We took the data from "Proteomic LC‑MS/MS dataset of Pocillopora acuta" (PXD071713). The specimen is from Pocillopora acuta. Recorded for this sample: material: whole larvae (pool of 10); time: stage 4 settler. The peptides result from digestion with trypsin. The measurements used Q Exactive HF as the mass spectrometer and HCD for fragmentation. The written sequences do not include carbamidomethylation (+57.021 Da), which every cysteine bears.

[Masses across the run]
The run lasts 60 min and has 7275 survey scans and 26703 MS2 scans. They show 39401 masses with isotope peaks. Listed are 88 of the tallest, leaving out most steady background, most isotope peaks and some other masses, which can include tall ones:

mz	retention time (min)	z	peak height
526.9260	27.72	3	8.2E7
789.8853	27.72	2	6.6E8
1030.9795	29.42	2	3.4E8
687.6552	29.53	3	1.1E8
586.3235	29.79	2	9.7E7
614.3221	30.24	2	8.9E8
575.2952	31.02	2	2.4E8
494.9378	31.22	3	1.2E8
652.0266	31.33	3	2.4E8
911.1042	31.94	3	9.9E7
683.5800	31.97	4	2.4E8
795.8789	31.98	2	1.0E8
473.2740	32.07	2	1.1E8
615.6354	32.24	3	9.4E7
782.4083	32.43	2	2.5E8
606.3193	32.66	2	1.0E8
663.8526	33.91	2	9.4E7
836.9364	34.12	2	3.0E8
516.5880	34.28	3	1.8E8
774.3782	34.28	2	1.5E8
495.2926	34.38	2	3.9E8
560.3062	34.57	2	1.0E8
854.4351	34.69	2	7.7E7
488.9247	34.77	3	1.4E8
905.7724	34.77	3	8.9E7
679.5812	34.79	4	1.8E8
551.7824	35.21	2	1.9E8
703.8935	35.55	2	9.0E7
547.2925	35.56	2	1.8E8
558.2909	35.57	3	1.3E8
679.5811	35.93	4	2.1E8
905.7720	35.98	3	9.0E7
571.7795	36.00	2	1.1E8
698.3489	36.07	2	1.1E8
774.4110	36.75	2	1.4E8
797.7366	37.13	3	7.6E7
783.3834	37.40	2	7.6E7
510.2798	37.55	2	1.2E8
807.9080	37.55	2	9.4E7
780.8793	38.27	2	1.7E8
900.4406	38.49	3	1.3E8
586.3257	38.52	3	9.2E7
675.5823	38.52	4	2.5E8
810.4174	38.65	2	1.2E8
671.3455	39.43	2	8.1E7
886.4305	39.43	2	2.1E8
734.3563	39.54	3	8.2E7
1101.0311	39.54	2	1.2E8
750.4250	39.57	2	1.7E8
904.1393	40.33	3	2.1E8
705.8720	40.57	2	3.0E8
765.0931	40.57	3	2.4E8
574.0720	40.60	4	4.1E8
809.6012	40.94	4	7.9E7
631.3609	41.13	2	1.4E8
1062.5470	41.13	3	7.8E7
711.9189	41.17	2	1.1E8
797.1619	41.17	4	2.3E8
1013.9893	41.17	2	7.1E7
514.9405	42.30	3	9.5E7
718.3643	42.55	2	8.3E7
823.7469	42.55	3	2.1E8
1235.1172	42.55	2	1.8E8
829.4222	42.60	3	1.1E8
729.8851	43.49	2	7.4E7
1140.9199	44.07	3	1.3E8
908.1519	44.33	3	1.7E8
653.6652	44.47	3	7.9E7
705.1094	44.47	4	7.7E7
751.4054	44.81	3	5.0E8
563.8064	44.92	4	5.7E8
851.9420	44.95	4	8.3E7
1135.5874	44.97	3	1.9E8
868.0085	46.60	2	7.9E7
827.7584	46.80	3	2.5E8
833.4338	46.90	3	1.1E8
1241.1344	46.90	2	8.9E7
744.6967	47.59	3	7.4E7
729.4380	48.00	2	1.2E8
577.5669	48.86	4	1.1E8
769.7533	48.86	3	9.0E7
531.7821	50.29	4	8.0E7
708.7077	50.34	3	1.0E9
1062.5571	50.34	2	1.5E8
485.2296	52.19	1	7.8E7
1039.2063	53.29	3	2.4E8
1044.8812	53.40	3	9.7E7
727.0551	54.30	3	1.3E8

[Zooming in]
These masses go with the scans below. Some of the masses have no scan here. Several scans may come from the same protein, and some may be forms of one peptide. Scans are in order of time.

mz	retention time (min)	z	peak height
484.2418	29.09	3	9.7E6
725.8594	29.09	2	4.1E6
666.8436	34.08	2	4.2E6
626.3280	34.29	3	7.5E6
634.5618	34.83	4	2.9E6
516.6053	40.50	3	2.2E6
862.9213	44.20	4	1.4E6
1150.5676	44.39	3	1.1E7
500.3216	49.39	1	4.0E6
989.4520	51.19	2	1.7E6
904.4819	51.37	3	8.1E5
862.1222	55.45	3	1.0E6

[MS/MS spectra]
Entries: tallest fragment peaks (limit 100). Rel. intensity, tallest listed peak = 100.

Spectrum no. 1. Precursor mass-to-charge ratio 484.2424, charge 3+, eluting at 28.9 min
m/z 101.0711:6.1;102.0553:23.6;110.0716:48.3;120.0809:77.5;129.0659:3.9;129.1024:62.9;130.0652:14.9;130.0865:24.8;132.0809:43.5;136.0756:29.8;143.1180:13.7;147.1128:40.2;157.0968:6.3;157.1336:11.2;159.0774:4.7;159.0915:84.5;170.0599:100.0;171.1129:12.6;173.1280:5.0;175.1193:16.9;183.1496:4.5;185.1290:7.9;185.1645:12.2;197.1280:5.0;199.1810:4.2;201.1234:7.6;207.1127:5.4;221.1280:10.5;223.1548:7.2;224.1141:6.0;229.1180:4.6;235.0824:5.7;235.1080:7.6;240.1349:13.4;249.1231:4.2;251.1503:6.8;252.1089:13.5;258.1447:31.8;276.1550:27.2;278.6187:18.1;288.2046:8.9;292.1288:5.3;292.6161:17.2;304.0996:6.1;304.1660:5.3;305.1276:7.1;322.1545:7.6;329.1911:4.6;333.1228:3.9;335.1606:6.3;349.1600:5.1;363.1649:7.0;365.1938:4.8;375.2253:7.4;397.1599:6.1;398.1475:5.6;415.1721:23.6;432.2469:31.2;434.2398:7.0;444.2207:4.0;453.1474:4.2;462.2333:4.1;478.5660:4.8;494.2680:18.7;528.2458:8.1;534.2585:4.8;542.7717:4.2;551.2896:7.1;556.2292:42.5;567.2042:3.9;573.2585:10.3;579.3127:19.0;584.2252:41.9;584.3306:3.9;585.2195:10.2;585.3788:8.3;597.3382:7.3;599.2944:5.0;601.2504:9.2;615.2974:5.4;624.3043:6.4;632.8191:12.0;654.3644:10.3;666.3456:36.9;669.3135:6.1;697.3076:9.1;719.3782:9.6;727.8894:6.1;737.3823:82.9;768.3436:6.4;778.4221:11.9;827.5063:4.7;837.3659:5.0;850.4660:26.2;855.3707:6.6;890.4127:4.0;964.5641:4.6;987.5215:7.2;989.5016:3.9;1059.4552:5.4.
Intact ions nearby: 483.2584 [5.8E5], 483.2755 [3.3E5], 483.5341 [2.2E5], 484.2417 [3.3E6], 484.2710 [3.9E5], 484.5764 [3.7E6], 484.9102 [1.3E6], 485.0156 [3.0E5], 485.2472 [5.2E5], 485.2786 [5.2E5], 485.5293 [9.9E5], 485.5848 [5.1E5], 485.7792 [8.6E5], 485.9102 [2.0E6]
Putative peptide: WYNHIASFGVEK, confident
From: Elongation factor 1-beta (pdam_00004461, A0A3M6URP3, Pocillopora damicornis)
Fragment assignments: 102.0553 [imm. E]; 110.0716 [imm. H]; 120.0809 [imm. F]; 129.1024 [y1-H2O]; 130.0865 [y1-NH3]; 136.0756 [imm. Y]; 147.1128 [y1]; 157.0968 [int GV]; 157.1336 [int IA-CO]; 159.0774 [int AS]; 159.0915 [imm. W]; 185.1290 [int IA]; 201.1234 [int VE-CO]; 207.1127 [int SF-CO]; 223.1548 [int HI-CO]; 224.1141 [int NH-CO]; 229.1180 [int VE]; 235.1080 [int SF]; 251.1503 [int HI]; 252.1089 [int NH]; 258.1447 [y2-H2O]; 276.1550 [y2]; 292.1288 [int SFG]; 292.6161 [b4-NH3++]; 304.1660 [int FGV]; 322.1545 [a2]; 349.1600 [b5-NH3++]; 363.1649 [int ASFG]; 365.1938 [int NHI]; 375.2253 [y3]; 415.1721 [int YNH]; 432.2469 [y4]; 478.5660 [precursor-NH3+++]; 494.2680 [y9++]; 542.7717 [y10-NH3++]; 551.2896 [y10++]; 573.2585 [a4]; 579.3127 [y5]; 584.2252 [b4-NH3]; 601.2504 [b4]; 624.3043 [y11-NH3++]; 632.8191 [y11++]; 666.3456 [y6]; 697.3076 [b5-NH3]; 719.3782 [y7-H2O]; 737.3823 [y7]; 768.3436 [b6-NH3]; 850.4660 [y8]; 855.3707 [b7-NH3]; 987.5215 [y9]

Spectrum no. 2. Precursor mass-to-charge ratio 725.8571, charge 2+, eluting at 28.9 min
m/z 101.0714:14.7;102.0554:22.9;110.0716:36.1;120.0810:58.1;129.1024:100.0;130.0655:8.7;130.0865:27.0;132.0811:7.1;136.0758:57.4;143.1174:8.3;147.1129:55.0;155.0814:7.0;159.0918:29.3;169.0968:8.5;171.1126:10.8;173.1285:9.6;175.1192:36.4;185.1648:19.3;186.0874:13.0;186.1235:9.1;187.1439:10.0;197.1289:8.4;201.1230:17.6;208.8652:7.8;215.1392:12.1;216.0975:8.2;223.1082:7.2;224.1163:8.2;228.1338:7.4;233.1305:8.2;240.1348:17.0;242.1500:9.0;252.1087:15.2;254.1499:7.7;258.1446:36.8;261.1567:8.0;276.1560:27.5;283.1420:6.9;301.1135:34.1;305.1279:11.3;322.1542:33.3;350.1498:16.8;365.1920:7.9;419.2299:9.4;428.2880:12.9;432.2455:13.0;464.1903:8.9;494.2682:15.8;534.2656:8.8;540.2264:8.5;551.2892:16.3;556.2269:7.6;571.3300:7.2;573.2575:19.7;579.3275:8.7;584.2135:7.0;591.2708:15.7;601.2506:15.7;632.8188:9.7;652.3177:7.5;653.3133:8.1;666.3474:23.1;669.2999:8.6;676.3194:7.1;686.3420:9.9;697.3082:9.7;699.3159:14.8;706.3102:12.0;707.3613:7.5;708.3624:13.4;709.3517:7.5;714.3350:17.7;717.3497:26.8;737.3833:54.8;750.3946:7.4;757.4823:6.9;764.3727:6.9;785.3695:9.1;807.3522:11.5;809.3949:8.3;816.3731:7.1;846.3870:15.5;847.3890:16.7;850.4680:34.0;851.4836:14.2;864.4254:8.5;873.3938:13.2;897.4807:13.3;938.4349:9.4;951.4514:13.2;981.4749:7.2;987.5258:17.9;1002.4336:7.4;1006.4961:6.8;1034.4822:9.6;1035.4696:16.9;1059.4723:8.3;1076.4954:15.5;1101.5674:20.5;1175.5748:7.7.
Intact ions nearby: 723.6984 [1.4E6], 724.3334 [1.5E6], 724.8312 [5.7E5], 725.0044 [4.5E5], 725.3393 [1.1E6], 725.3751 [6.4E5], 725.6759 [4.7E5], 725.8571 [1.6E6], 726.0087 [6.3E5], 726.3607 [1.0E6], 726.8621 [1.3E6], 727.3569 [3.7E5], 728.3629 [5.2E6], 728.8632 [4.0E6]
Same neutral mass as scan 1, at another charge and at about the same time. Shared peaks include that scan's y4, y6, y7, y8, y9, y9++, y10++ and y11++.
Putative peptide: WYNHIASFGVEK, confident
From: Elongation factor 1-beta (pdam_00004461, A0A3M6URP3, Pocillopora damicornis)
Fragment assignments: 102.0554 [imm. E]; 110.0716 [imm. H]; 120.0810 [imm. F]; 129.1024 [y1-H2O]; 130.0865 [y1-NH3]; 136.0758 [imm. Y]; 147.1129 [y1]; 159.0918 [imm. W]; 224.1163 [int NH-CO]; 252.1087 [int NH]; 258.1446 [y2-H2O]; 276.1560 [y2]; 322.1542 [a2]; 350.1498 [b2]; 365.1920 [int NHI]; 419.2299 [int IASF]; 432.2455 [y4]; 464.1903 [b3]; 494.2682 [y9++]; 551.2892 [y10++]; 573.2575 [a4]; 601.2506 [b4]; 632.8188 [y11++]; 666.3474 [y6]; 686.3420 [a5]; 697.3082 [b5-NH3]; 714.3350 [b5]; 717.3497 [precursor-NH3++]; 737.3833 [y7]; 785.3695 [b6]; 850.4680 [y8]; 987.5258 [y9]; 1059.4723 [b9-NH3]; 1076.4954 [b9]; 1101.5674 [y10]; 1175.5748 [b10]

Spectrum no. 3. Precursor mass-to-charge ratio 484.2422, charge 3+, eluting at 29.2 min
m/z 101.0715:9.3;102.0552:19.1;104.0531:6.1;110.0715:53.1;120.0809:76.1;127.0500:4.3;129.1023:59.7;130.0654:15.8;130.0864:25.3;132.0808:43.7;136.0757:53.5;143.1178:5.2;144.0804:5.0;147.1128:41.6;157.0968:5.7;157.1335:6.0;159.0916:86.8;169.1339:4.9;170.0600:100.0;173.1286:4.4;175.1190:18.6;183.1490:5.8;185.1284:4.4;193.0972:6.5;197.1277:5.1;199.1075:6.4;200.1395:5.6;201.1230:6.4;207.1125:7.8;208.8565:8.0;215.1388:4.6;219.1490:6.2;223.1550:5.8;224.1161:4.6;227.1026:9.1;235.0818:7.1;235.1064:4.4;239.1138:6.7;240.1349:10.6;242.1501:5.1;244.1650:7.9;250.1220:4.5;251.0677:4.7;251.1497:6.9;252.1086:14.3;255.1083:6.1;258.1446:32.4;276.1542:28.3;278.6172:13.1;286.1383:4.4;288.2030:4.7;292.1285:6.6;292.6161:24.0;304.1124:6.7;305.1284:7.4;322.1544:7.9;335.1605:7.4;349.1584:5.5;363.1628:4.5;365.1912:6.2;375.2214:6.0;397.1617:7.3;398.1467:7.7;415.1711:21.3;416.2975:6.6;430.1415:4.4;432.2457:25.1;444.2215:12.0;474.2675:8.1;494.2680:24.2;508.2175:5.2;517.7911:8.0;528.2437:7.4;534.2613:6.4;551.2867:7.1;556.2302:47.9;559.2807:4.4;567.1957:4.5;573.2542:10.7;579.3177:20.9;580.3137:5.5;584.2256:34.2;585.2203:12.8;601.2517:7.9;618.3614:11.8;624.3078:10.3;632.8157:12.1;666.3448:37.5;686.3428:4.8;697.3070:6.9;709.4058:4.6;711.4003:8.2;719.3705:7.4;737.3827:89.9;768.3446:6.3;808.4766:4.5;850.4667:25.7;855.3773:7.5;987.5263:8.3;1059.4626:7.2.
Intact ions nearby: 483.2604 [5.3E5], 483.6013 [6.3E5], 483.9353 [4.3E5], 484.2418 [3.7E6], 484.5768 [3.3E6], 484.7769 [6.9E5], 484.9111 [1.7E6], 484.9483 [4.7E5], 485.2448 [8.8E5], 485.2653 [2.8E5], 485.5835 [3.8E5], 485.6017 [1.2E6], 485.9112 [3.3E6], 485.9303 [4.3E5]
Same precursor as scan 1 and at about the same time. The peaks in common include scan 1's y5, y6, y7, y8, y9, y9++, y10++ and y11++.
Putative peptide: WYNHIASFGVEK, confident
From: Elongation factor 1-beta (pdam_00004461, A0A3M6URP3, Pocillopora damicornis)
Fragment assignments: 102.0552 [imm. E]; 110.0715 [imm. H]; 120.0809 [imm. F]; 129.1023 [y1-H2O]; 130.0864 [y1-NH3]; 136.0757 [imm. Y]; 147.1128 [y1]; 157.0968 [int GV]; 157.1335 [int IA-CO]; 159.0916 [imm. W]; 185.1284 [int IA]; 207.1125 [int SF-CO]; 223.1550 [int HI-CO]; 224.1161 [int NH-CO]; 235.1064 [int SF]; 251.1497 [int HI]; 252.1086 [int NH]; 258.1446 [y2-H2O]; 276.1542 [y2]; 286.1383 [int GVE]; 292.1285 [int SFG]; 292.6161 [b4-NH3++]; 322.1544 [a2]; 349.1584 [b5-NH3++]; 365.1912 [int NHI]; 375.2214 [y3]; 415.1711 [int YNH]; 432.2457 [y4]; 494.2680 [y9++]; 551.2867 [y10++]; 573.2542 [a4]; 579.3177 [y5]; 584.2256 [b4-NH3]; 601.2517 [b4]; 624.3078 [y11-NH3++]; 632.8157 [y11++]; 666.3448 [y6]; 697.3070 [b5-NH3]; 719.3705 [y7-H2O]; 737.3827 [y7]; 768.3446 [b6-NH3]; 850.4667 [y8]; 855.3773 [b7-NH3]; 987.5263 [y9]; 1059.4626 [b9-NH3]

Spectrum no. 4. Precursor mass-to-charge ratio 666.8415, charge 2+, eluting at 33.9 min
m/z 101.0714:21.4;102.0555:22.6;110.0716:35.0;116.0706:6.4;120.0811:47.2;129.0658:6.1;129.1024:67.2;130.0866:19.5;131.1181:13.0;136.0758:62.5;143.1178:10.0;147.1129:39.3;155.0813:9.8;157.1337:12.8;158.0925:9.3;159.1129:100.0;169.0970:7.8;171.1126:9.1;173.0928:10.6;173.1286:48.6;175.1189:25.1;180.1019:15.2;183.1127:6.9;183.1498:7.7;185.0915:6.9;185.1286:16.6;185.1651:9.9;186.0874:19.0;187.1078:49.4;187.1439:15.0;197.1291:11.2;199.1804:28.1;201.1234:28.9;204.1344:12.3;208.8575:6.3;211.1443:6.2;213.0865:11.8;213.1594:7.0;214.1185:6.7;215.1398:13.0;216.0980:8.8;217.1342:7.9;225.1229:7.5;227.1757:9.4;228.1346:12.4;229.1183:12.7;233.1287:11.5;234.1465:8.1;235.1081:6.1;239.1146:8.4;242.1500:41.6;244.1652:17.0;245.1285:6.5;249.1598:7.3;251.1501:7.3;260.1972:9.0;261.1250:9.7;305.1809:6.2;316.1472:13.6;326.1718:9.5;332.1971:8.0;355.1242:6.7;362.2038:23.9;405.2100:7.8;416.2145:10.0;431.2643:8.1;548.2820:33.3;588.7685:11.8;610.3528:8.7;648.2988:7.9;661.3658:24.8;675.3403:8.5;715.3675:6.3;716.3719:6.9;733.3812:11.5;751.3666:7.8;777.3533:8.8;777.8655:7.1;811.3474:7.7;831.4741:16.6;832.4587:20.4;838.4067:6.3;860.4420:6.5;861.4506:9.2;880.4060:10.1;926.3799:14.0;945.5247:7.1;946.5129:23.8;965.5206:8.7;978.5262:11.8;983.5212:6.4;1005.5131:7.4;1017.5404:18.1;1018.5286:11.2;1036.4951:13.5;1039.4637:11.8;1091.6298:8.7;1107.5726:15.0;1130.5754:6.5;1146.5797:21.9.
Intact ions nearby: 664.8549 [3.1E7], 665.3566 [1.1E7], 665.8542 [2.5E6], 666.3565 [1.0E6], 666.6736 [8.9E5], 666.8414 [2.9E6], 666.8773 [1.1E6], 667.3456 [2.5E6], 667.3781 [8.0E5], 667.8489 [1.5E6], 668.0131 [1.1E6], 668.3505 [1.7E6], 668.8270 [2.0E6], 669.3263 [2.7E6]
Putative peptide: SVEADGLLWGASK, confident
From: Elongation factor 1-beta (pdam_00004461, A0A3M6URP3, Pocillopora damicornis)
Fragment assignments: 102.0555 [imm. E]; 129.1024 [y1-H2O]; 130.0866 [y1-NH3]; 147.1129 [y1]; 159.1129 [a2]; 169.0970 [b2-H2O]; 187.1078 [b2]; 216.0980 [int GAS]; 234.1465 [y2]; 305.1809 [y3]; 316.1472 [b3]; 362.2038 [y4]; 548.2820 [y5]; 661.3658 [y6]; 831.4741 [y8]; 946.5129 [y9]; 1017.5404 [y10]; 1146.5797 [y11]

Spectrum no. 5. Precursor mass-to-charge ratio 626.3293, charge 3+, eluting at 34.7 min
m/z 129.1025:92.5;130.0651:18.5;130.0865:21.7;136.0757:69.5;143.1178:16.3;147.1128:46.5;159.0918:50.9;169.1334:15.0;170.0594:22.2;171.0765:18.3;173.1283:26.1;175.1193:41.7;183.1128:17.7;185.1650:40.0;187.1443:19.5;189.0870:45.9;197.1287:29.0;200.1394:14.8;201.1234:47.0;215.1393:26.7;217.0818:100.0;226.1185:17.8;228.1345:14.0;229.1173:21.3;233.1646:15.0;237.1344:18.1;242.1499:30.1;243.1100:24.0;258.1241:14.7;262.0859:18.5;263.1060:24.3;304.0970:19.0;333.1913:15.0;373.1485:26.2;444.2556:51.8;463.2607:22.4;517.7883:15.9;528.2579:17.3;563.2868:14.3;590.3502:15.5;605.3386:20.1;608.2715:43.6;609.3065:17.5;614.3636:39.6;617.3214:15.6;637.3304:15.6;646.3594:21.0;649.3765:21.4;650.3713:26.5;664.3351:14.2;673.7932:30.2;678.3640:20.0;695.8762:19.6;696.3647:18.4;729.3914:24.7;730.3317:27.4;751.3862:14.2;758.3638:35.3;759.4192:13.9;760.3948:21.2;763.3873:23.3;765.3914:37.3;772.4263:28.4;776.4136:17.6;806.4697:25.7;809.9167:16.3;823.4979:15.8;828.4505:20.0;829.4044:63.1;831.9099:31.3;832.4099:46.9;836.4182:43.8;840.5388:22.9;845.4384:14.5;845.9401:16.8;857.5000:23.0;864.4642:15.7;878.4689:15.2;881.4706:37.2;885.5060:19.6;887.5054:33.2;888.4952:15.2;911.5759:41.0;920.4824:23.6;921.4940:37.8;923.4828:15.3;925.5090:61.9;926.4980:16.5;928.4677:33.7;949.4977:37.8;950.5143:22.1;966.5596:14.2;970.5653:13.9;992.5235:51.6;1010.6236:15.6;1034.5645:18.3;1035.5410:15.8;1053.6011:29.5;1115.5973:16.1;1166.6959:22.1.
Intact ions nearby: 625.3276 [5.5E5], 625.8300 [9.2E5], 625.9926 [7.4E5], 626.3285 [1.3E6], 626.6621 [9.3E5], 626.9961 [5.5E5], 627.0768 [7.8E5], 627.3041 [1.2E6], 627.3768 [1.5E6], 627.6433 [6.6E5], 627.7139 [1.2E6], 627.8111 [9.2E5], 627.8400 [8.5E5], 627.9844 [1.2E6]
Putative peptide: HM[+15.9949]VFLGGAVLADIM[+15.9949]KDK, probable
From: Uncharacterized protein (pdam_00012043, A0A3M6THH7, Pocillopora damicornis)
Fragment assignments: 129.1025 [y1-H2O]; 130.0865 [y1-NH3]; 147.1128 [y1]; 617.3214 [y12++]; 758.3638 [b7]; 765.3914 [y6]; 829.4044 [b8]; 836.4182 [y7]; 885.5060 [y8-CH4SO]; 928.4677 [b9]; 949.4977 [y8]

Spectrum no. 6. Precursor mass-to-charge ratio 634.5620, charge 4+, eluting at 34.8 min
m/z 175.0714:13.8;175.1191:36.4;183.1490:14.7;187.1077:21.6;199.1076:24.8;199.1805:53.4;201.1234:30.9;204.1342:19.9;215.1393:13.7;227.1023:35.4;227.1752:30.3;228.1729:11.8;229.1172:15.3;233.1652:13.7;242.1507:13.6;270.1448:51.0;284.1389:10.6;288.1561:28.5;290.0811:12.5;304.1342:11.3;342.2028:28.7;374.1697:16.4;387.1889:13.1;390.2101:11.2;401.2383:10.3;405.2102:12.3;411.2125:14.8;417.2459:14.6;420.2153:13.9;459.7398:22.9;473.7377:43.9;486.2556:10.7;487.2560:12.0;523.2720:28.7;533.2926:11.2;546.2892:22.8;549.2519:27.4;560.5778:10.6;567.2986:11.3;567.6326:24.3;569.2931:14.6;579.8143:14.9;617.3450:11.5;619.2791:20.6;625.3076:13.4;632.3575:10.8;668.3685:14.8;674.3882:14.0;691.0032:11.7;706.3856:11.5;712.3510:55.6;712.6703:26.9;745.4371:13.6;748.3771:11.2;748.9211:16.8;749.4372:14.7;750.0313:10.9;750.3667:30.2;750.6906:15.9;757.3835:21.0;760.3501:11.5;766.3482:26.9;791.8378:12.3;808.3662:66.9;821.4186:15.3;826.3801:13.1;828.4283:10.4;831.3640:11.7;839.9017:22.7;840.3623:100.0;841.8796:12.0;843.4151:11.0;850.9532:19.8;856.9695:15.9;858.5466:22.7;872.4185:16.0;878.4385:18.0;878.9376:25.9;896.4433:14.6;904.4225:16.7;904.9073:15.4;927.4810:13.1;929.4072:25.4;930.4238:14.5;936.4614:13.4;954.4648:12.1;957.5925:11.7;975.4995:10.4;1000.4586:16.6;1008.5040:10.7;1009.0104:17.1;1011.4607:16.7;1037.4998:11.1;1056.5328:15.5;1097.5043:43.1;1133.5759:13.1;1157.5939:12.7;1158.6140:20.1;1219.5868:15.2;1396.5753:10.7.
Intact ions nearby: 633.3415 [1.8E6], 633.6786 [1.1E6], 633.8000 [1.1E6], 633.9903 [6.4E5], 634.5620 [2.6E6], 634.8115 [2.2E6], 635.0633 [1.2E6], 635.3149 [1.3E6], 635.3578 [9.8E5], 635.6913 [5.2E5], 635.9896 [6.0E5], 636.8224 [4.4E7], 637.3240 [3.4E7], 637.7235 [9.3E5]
Putative peptide: SSILLDVKPWDDETDM[+15.9949]KELER, possible; SSIILDVKPWDDETDM[+15.9949]KELER, possible
From: Elongation factor 1-beta (pdam_00004461, A0A3M6URP3, Pocillopora damicornis)
Fragment assignments (first sequence): 175.0714 [b2]; 175.1191 [y1]; 270.1448 [b3-H2O]; 288.1561 [b3]; 342.2028 [int LLD]; 401.2383 [b4]; 411.2125 [y6++]; 417.2459 [y3]; 546.2892 [y4]; 560.5778 [y13+++]; 674.3882 [y5]; 750.0313 [y18+++]; 791.8378 [y12++]; 808.3662 [y13-CH4SO++]; 821.4186 [y6]; 831.3640 [y13-H2O++]; 840.3623 [y13++]; 872.4185 [y14-CH4SO++]; 904.4225 [y14++]; 1011.4607 [y16++]; 1037.4998 [y8]; 1396.5753 [y11]

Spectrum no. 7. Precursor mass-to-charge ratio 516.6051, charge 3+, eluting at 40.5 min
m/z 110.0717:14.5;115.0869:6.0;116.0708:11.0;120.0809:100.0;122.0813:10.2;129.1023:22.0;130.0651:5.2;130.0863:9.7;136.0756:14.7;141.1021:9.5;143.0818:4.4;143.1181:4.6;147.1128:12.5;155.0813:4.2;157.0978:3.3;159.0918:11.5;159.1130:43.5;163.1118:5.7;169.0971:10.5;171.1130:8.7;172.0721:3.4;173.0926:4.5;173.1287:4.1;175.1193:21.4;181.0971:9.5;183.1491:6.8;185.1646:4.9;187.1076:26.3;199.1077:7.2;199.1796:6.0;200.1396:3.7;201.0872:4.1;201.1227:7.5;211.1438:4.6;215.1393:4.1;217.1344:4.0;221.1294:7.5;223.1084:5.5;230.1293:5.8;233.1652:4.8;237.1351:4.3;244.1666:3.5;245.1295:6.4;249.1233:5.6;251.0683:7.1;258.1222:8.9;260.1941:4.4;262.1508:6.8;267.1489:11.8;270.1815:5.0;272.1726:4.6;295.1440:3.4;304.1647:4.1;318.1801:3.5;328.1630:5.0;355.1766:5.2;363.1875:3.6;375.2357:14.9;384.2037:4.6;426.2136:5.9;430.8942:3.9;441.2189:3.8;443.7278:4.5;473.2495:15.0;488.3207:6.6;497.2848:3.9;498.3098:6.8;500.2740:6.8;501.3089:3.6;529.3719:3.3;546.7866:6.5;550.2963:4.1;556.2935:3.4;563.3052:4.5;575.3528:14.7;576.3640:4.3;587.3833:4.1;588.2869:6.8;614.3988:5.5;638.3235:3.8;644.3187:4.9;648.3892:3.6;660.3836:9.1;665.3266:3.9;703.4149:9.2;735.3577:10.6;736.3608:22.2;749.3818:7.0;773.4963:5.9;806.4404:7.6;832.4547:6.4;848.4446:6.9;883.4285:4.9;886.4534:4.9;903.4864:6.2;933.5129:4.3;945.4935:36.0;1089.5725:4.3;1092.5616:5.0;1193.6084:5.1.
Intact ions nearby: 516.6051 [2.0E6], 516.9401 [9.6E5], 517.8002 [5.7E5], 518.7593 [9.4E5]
Putative peptide: SVAPTFPLFFHER, confident
From: Spermatogenesis-associated protein 6 N-terminal domain-containing protein (pdam_00021855, A0A3M6TCE8, Pocillopora damicornis)
Fragment assignments: 110.0717 [imm. H]; 120.0809 [imm. F]; 159.1130 [a2]; 169.0971 [b2-H2O]; 175.1193 [y1]; 187.1076 [b2]; 304.1647 [y2]; 430.8942 [y10+++]; 441.2189 [y3]; 473.2495 [y7++]; 546.7866 [y8++]; 588.2869 [y4]; 735.3577 [y5]; 848.4446 [y6]; 945.4935 [y7]; 1089.5725 [b10-H2O]; 1092.5616 [y8]; 1193.6084 [y9]

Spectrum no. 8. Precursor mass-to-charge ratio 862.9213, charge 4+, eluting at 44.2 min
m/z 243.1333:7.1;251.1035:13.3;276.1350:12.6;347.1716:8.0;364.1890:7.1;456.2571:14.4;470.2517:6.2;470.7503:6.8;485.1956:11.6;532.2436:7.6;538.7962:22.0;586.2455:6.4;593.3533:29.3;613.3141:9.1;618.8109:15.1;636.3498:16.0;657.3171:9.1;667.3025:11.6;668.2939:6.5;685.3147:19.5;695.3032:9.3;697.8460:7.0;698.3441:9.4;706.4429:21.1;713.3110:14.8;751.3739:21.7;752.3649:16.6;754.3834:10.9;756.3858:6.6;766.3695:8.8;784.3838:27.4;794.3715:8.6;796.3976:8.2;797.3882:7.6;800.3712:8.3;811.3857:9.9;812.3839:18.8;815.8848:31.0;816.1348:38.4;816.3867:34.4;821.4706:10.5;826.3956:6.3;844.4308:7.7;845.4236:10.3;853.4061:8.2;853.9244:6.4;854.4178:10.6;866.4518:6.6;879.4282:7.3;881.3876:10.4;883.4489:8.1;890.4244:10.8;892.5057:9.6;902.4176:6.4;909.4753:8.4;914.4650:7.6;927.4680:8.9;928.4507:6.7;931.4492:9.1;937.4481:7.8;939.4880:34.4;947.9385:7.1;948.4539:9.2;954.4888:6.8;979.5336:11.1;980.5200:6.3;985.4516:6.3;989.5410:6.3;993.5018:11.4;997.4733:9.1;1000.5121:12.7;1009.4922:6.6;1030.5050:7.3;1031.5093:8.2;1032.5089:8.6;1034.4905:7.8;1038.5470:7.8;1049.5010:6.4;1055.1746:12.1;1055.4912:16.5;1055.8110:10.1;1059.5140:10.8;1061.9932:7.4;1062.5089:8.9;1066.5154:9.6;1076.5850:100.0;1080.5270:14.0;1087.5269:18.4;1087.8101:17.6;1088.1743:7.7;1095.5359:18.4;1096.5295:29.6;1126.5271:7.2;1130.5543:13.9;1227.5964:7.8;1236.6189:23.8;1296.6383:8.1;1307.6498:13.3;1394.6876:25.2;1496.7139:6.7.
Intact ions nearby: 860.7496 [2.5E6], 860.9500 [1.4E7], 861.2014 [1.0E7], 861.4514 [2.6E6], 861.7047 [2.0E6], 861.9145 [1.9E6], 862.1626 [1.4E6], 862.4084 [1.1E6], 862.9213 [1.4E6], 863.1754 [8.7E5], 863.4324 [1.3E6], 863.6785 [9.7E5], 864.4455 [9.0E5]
Putative peptide: SYIEGYVPSQGDTVVFQALSACPSADLPHALR, probable
From: Elongation factor 1-beta (pdam_00004461, A0A3M6URP3, Pocillopora damicornis)
Fragment assignments: 251.1035 [b2]; 347.1716 [int FQA]; 364.1890 [b3]; 532.2436 [b5-H2O]; 538.7962 [y10++]; 586.2455 [int PSQGDT]; 593.3533 [y5]; 618.8109 [y11++]; 695.3032 [b6-H2O]; 697.8460 [y13++]; 698.3441 [y13++ M+1]; 706.4429 [y6]; 713.3110 [b6]; 754.3834 [y14++]; 784.3838 [a7]; 794.3715 [b7-H2O]; 812.3839 [b7]; 821.4706 [y7]; 845.4236 [y16-NH3++]; 853.9244 [y16++]; 892.5057 [y8]; 927.4680 [y17++]; 979.5336 [y9]; 1076.5850 [y10]; 1236.6189 [y11]; 1307.6498 [y12]; 1394.6876 [y13]; 1496.7139 [b14]

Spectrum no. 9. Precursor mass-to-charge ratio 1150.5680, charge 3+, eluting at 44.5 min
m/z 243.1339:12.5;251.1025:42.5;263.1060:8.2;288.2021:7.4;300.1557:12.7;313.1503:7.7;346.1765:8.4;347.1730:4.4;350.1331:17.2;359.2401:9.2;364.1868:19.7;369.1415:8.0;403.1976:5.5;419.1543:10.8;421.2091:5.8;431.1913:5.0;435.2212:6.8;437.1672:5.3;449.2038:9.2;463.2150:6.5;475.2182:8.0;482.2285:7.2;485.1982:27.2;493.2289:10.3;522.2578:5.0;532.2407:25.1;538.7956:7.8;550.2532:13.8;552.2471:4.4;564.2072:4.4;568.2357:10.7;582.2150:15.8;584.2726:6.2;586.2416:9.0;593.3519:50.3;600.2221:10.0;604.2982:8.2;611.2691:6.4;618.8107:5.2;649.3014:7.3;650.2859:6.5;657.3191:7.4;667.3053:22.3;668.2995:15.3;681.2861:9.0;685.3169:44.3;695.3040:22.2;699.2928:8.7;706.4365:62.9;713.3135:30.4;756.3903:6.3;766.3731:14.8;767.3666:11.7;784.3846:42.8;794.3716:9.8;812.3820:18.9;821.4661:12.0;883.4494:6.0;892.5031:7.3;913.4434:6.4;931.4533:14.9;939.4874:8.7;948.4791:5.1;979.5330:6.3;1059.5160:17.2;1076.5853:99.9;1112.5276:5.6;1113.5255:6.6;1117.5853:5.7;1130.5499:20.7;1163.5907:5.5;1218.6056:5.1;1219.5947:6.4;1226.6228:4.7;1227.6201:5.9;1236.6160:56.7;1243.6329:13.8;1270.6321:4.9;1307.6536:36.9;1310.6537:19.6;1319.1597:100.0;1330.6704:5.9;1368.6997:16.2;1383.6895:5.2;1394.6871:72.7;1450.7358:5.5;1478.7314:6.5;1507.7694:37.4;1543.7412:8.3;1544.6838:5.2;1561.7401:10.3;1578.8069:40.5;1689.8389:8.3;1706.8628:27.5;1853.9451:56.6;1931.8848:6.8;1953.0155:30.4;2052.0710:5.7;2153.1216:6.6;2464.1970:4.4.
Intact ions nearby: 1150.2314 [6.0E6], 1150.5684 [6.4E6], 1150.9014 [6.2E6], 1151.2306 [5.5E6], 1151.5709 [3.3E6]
Putative peptide: SYIEGYVPSQGDTVVFQALSACPSADLPHALR as its M+1 isotope, confident
From: Elongation factor 1-beta (pdam_00004461, A0A3M6URP3, Pocillopora damicornis)
Fragment assignments: 243.1339 [int IE]; 251.1025 [b2]; 288.2021 [y2]; 300.1557 [int IEG]; 313.1503 [int PSQ]; 346.1765 [b3-H2O]; 347.1730 [int FQA]; 350.1331 [int EGY]; 359.2401 [y3]; 364.1868 [b3]; 449.2038 [int EGYV]; 475.2182 [b4-H2O]; 485.1982 [int PSQGD]; 493.2289 [b4]; 522.2578 [a5]; 532.2407 [b5-H2O]; 538.7956 [y10++]; 550.2532 [b5]; 593.3519 [y5]; 618.8107 [y11++]; 685.3169 [a6]; 695.3040 [b6-H2O]; 706.4365 [y6]; 713.3135 [b6]; 784.3846 [a7]; 794.3716 [b7-H2O]; 812.3820 [b7]; 821.4661 [y7]; 892.5031 [y8]; 979.5330 [y9]; 1076.5853 [y10]; 1218.6056 [y11-H2O]; 1219.5947 [y11-NH3]; 1236.6160 [y11]; 1270.6321 [y24++]; 1307.6536 [y12]; 1310.6537 [y25-NH3++]; 1319.1597 [y25++]; 1368.6997 [y26++]; 1394.6871 [y13]; 1478.7314 [y28++]; 1507.7694 [y14]; 1578.8069 [y15]; 1689.8389 [y16-NH3]; 1706.8628 [y16]; 1853.9451 [y17]; 1953.0155 [y18]; 2052.0710 [y19]; 2153.1216 [y20]

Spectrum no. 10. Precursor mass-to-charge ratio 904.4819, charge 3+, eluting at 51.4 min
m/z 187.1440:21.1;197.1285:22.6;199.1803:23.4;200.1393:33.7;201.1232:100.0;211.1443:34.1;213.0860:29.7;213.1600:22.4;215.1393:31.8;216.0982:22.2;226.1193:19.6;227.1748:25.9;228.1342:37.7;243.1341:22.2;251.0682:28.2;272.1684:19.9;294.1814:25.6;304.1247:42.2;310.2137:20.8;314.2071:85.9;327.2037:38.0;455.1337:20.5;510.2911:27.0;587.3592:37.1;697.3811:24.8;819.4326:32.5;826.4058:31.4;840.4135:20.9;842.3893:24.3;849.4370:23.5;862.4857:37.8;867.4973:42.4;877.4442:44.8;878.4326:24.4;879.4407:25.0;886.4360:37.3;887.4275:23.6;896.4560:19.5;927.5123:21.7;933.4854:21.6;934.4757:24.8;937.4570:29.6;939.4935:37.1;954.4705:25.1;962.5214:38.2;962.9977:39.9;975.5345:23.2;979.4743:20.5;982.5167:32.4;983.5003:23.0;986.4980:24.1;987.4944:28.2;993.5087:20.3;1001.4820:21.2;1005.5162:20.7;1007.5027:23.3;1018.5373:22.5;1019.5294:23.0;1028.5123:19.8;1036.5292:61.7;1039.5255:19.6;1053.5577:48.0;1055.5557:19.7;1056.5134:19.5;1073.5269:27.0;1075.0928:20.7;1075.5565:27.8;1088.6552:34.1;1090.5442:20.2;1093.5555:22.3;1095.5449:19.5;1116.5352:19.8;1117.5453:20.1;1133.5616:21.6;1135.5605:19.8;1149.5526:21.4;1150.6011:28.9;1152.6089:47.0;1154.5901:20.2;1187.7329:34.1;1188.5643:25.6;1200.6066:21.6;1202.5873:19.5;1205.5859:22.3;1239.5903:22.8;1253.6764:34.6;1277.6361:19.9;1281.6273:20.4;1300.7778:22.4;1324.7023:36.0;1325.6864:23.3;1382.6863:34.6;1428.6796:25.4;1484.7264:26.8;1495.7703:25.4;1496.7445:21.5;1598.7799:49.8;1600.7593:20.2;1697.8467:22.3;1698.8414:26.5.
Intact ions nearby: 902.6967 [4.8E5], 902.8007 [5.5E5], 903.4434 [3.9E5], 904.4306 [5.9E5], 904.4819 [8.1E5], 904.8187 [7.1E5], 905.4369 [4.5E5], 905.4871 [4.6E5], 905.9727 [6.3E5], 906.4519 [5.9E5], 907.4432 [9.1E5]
Putative peptide: SILVNIFGGIVNCATVADGITSAYKK, confident
From: Succinate--CoA ligase [GDP-forming] subunit beta, mitochondrial (pdam_00001415, A0A3M6V3V3, Pocillopora damicornis)
Fragment assignments: 201.1232 [b2]; 228.1342 [int GGI]; 314.2071 [b3]; 327.2037 [int LVN]; 510.2911 [b5-NH3]; 697.3811 [y6]; 840.4135 [y16-H2O++]; 849.4370 [y16++]; 867.4973 [y8]; 934.4757 [y18++]; 954.4705 [y19-NH3++]; 962.9977 [y19++]; 982.5167 [y9]; 1036.5292 [y20++]; 1053.5577 [y10]; 1152.6089 [y11]; 1253.6764 [y12]; 1324.7023 [y13]; 1484.7264 [y14]; 1598.7799 [y15]; 1697.8467 [y16]; 1698.8414 [y16 M+1]

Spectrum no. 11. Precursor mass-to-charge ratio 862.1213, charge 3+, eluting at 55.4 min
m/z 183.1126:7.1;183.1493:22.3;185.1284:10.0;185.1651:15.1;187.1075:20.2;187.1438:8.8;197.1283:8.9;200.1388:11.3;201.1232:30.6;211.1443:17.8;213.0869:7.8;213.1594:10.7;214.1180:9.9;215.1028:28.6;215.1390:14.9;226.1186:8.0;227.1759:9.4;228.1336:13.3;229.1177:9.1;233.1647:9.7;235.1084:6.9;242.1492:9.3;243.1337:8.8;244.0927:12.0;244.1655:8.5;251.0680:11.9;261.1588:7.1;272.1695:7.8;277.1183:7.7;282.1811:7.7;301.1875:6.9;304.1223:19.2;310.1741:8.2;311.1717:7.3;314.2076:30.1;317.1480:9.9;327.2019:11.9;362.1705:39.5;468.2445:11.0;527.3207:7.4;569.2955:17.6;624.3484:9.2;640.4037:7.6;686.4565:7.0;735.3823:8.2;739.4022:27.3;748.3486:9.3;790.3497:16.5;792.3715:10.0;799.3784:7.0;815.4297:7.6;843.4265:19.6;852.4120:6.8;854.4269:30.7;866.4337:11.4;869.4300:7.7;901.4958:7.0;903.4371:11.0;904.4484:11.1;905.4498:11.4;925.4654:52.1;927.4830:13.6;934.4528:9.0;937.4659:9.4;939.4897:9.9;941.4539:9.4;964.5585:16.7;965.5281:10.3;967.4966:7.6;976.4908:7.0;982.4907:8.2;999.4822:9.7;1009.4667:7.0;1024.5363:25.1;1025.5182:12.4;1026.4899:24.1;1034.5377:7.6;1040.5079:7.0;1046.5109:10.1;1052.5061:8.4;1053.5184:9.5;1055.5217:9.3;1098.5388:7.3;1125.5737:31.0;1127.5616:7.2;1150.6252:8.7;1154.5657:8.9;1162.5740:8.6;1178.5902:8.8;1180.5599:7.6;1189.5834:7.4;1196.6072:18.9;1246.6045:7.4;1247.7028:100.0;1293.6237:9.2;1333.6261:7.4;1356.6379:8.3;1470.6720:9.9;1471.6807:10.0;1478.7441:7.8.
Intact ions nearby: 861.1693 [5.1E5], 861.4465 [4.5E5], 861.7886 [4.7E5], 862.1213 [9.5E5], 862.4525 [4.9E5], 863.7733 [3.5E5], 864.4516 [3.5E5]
Putative peptide: SILVNIFGGIVNCATVADGITSAYK as its M+1 isotope, probable; SILVNIFGGIVN[+0.9840]CATVADGITSAYK, unlikely
From: Succinate--CoA ligase [GDP-forming] subunit beta, mitochondrial (pdam_00001415, A0A3M6V3V3, Pocillopora damicornis)
Fragment assignments (first sequence): 183.1126 [b2-H2O]; 201.1232 [b2]; 228.1336 [int GGI]; 244.0927 [int ADG]; 310.1741 [y2]; 314.2076 [b3]; 327.2019 [int LVN]; 468.2445 [y4]; 527.3207 [b5]; 569.2955 [y5]; 640.4037 [b6]; 739.4022 [y7]; 854.4269 [y8]; 925.4654 [y9]; 1024.5363 [y10]; 1125.5737 [y11]; 1178.5902 [y12-H2O]; 1196.6072 [y12]; 1356.6379 [y13]; 1470.6720 [y14]; 1471.6807 [y14 M+1]

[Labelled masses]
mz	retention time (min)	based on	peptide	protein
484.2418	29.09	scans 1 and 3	WYNHIASFGVEK	Elongation factor 1-beta (A0A3M6URP3)
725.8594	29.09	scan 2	WYNHIASFGVEK	Elongation factor 1-beta (A0A3M6URP3)
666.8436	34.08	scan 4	SVEADGLLWGASK	Elongation factor 1-beta (A0A3M6URP3)
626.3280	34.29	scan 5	HM[+15.9949]VFLGGAVLADIM[+15.9949]KDK	Uncharacterized protein (A0A3M6THH7)
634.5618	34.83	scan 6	SSILLDVKPWDDETDM[+15.9949]KELER (I or L uncertain)	Elongation factor 1-beta (A0A3M6URP3)
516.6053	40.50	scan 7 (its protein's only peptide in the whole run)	SVAPTFPLFFHER	Spermatogenesis-associated protein 6 N-terminal domain-containing protein (A0A3M6TCE8) (rests on one peptide)
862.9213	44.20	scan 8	SYIEGYVPSQGDTVVFQALSACPSADLPHALR	Elongation factor 1-beta (A0A3M6URP3)
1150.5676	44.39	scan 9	SYIEGYVPSQGDTVVFQALSACPSADLPHALR as its M+1 isotope	Elongation factor 1-beta (A0A3M6URP3)
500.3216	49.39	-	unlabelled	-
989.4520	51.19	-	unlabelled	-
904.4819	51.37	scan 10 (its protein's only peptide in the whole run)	SILVNIFGGIVNCATVADGITSAYKK	Succinate--CoA ligase [GDP-forming] subunit beta, mitochondrial (A0A3M6V3V3) (rests on one peptide)
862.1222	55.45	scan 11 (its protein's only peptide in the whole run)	SILVNIFGGIVNCATVADGITSAYK as its M+1 isotope	Succinate--CoA ligase [GDP-forming] subunit beta, mitochondrial (A0A3M6V3V3) (rests on one peptide)

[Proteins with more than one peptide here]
- Scans 1, 2, 3, 4, 6, 8 and 9: 4 peptides of Elongation factor 1-beta (pdam_00004461, A0A3M6URP3, Pocillopora damicornis). These scans cover residues 23-66, 138-158 and 162-174 of its 223 residues.
- Scans 10 and 11: 2 peptides of Succinate--CoA ligase [GDP-forming] subunit beta, mitochondrial (pdam_00001415, A0A3M6V3V3, Pocillopora damicornis). These scans cover residues 385-410 of its 459 residues.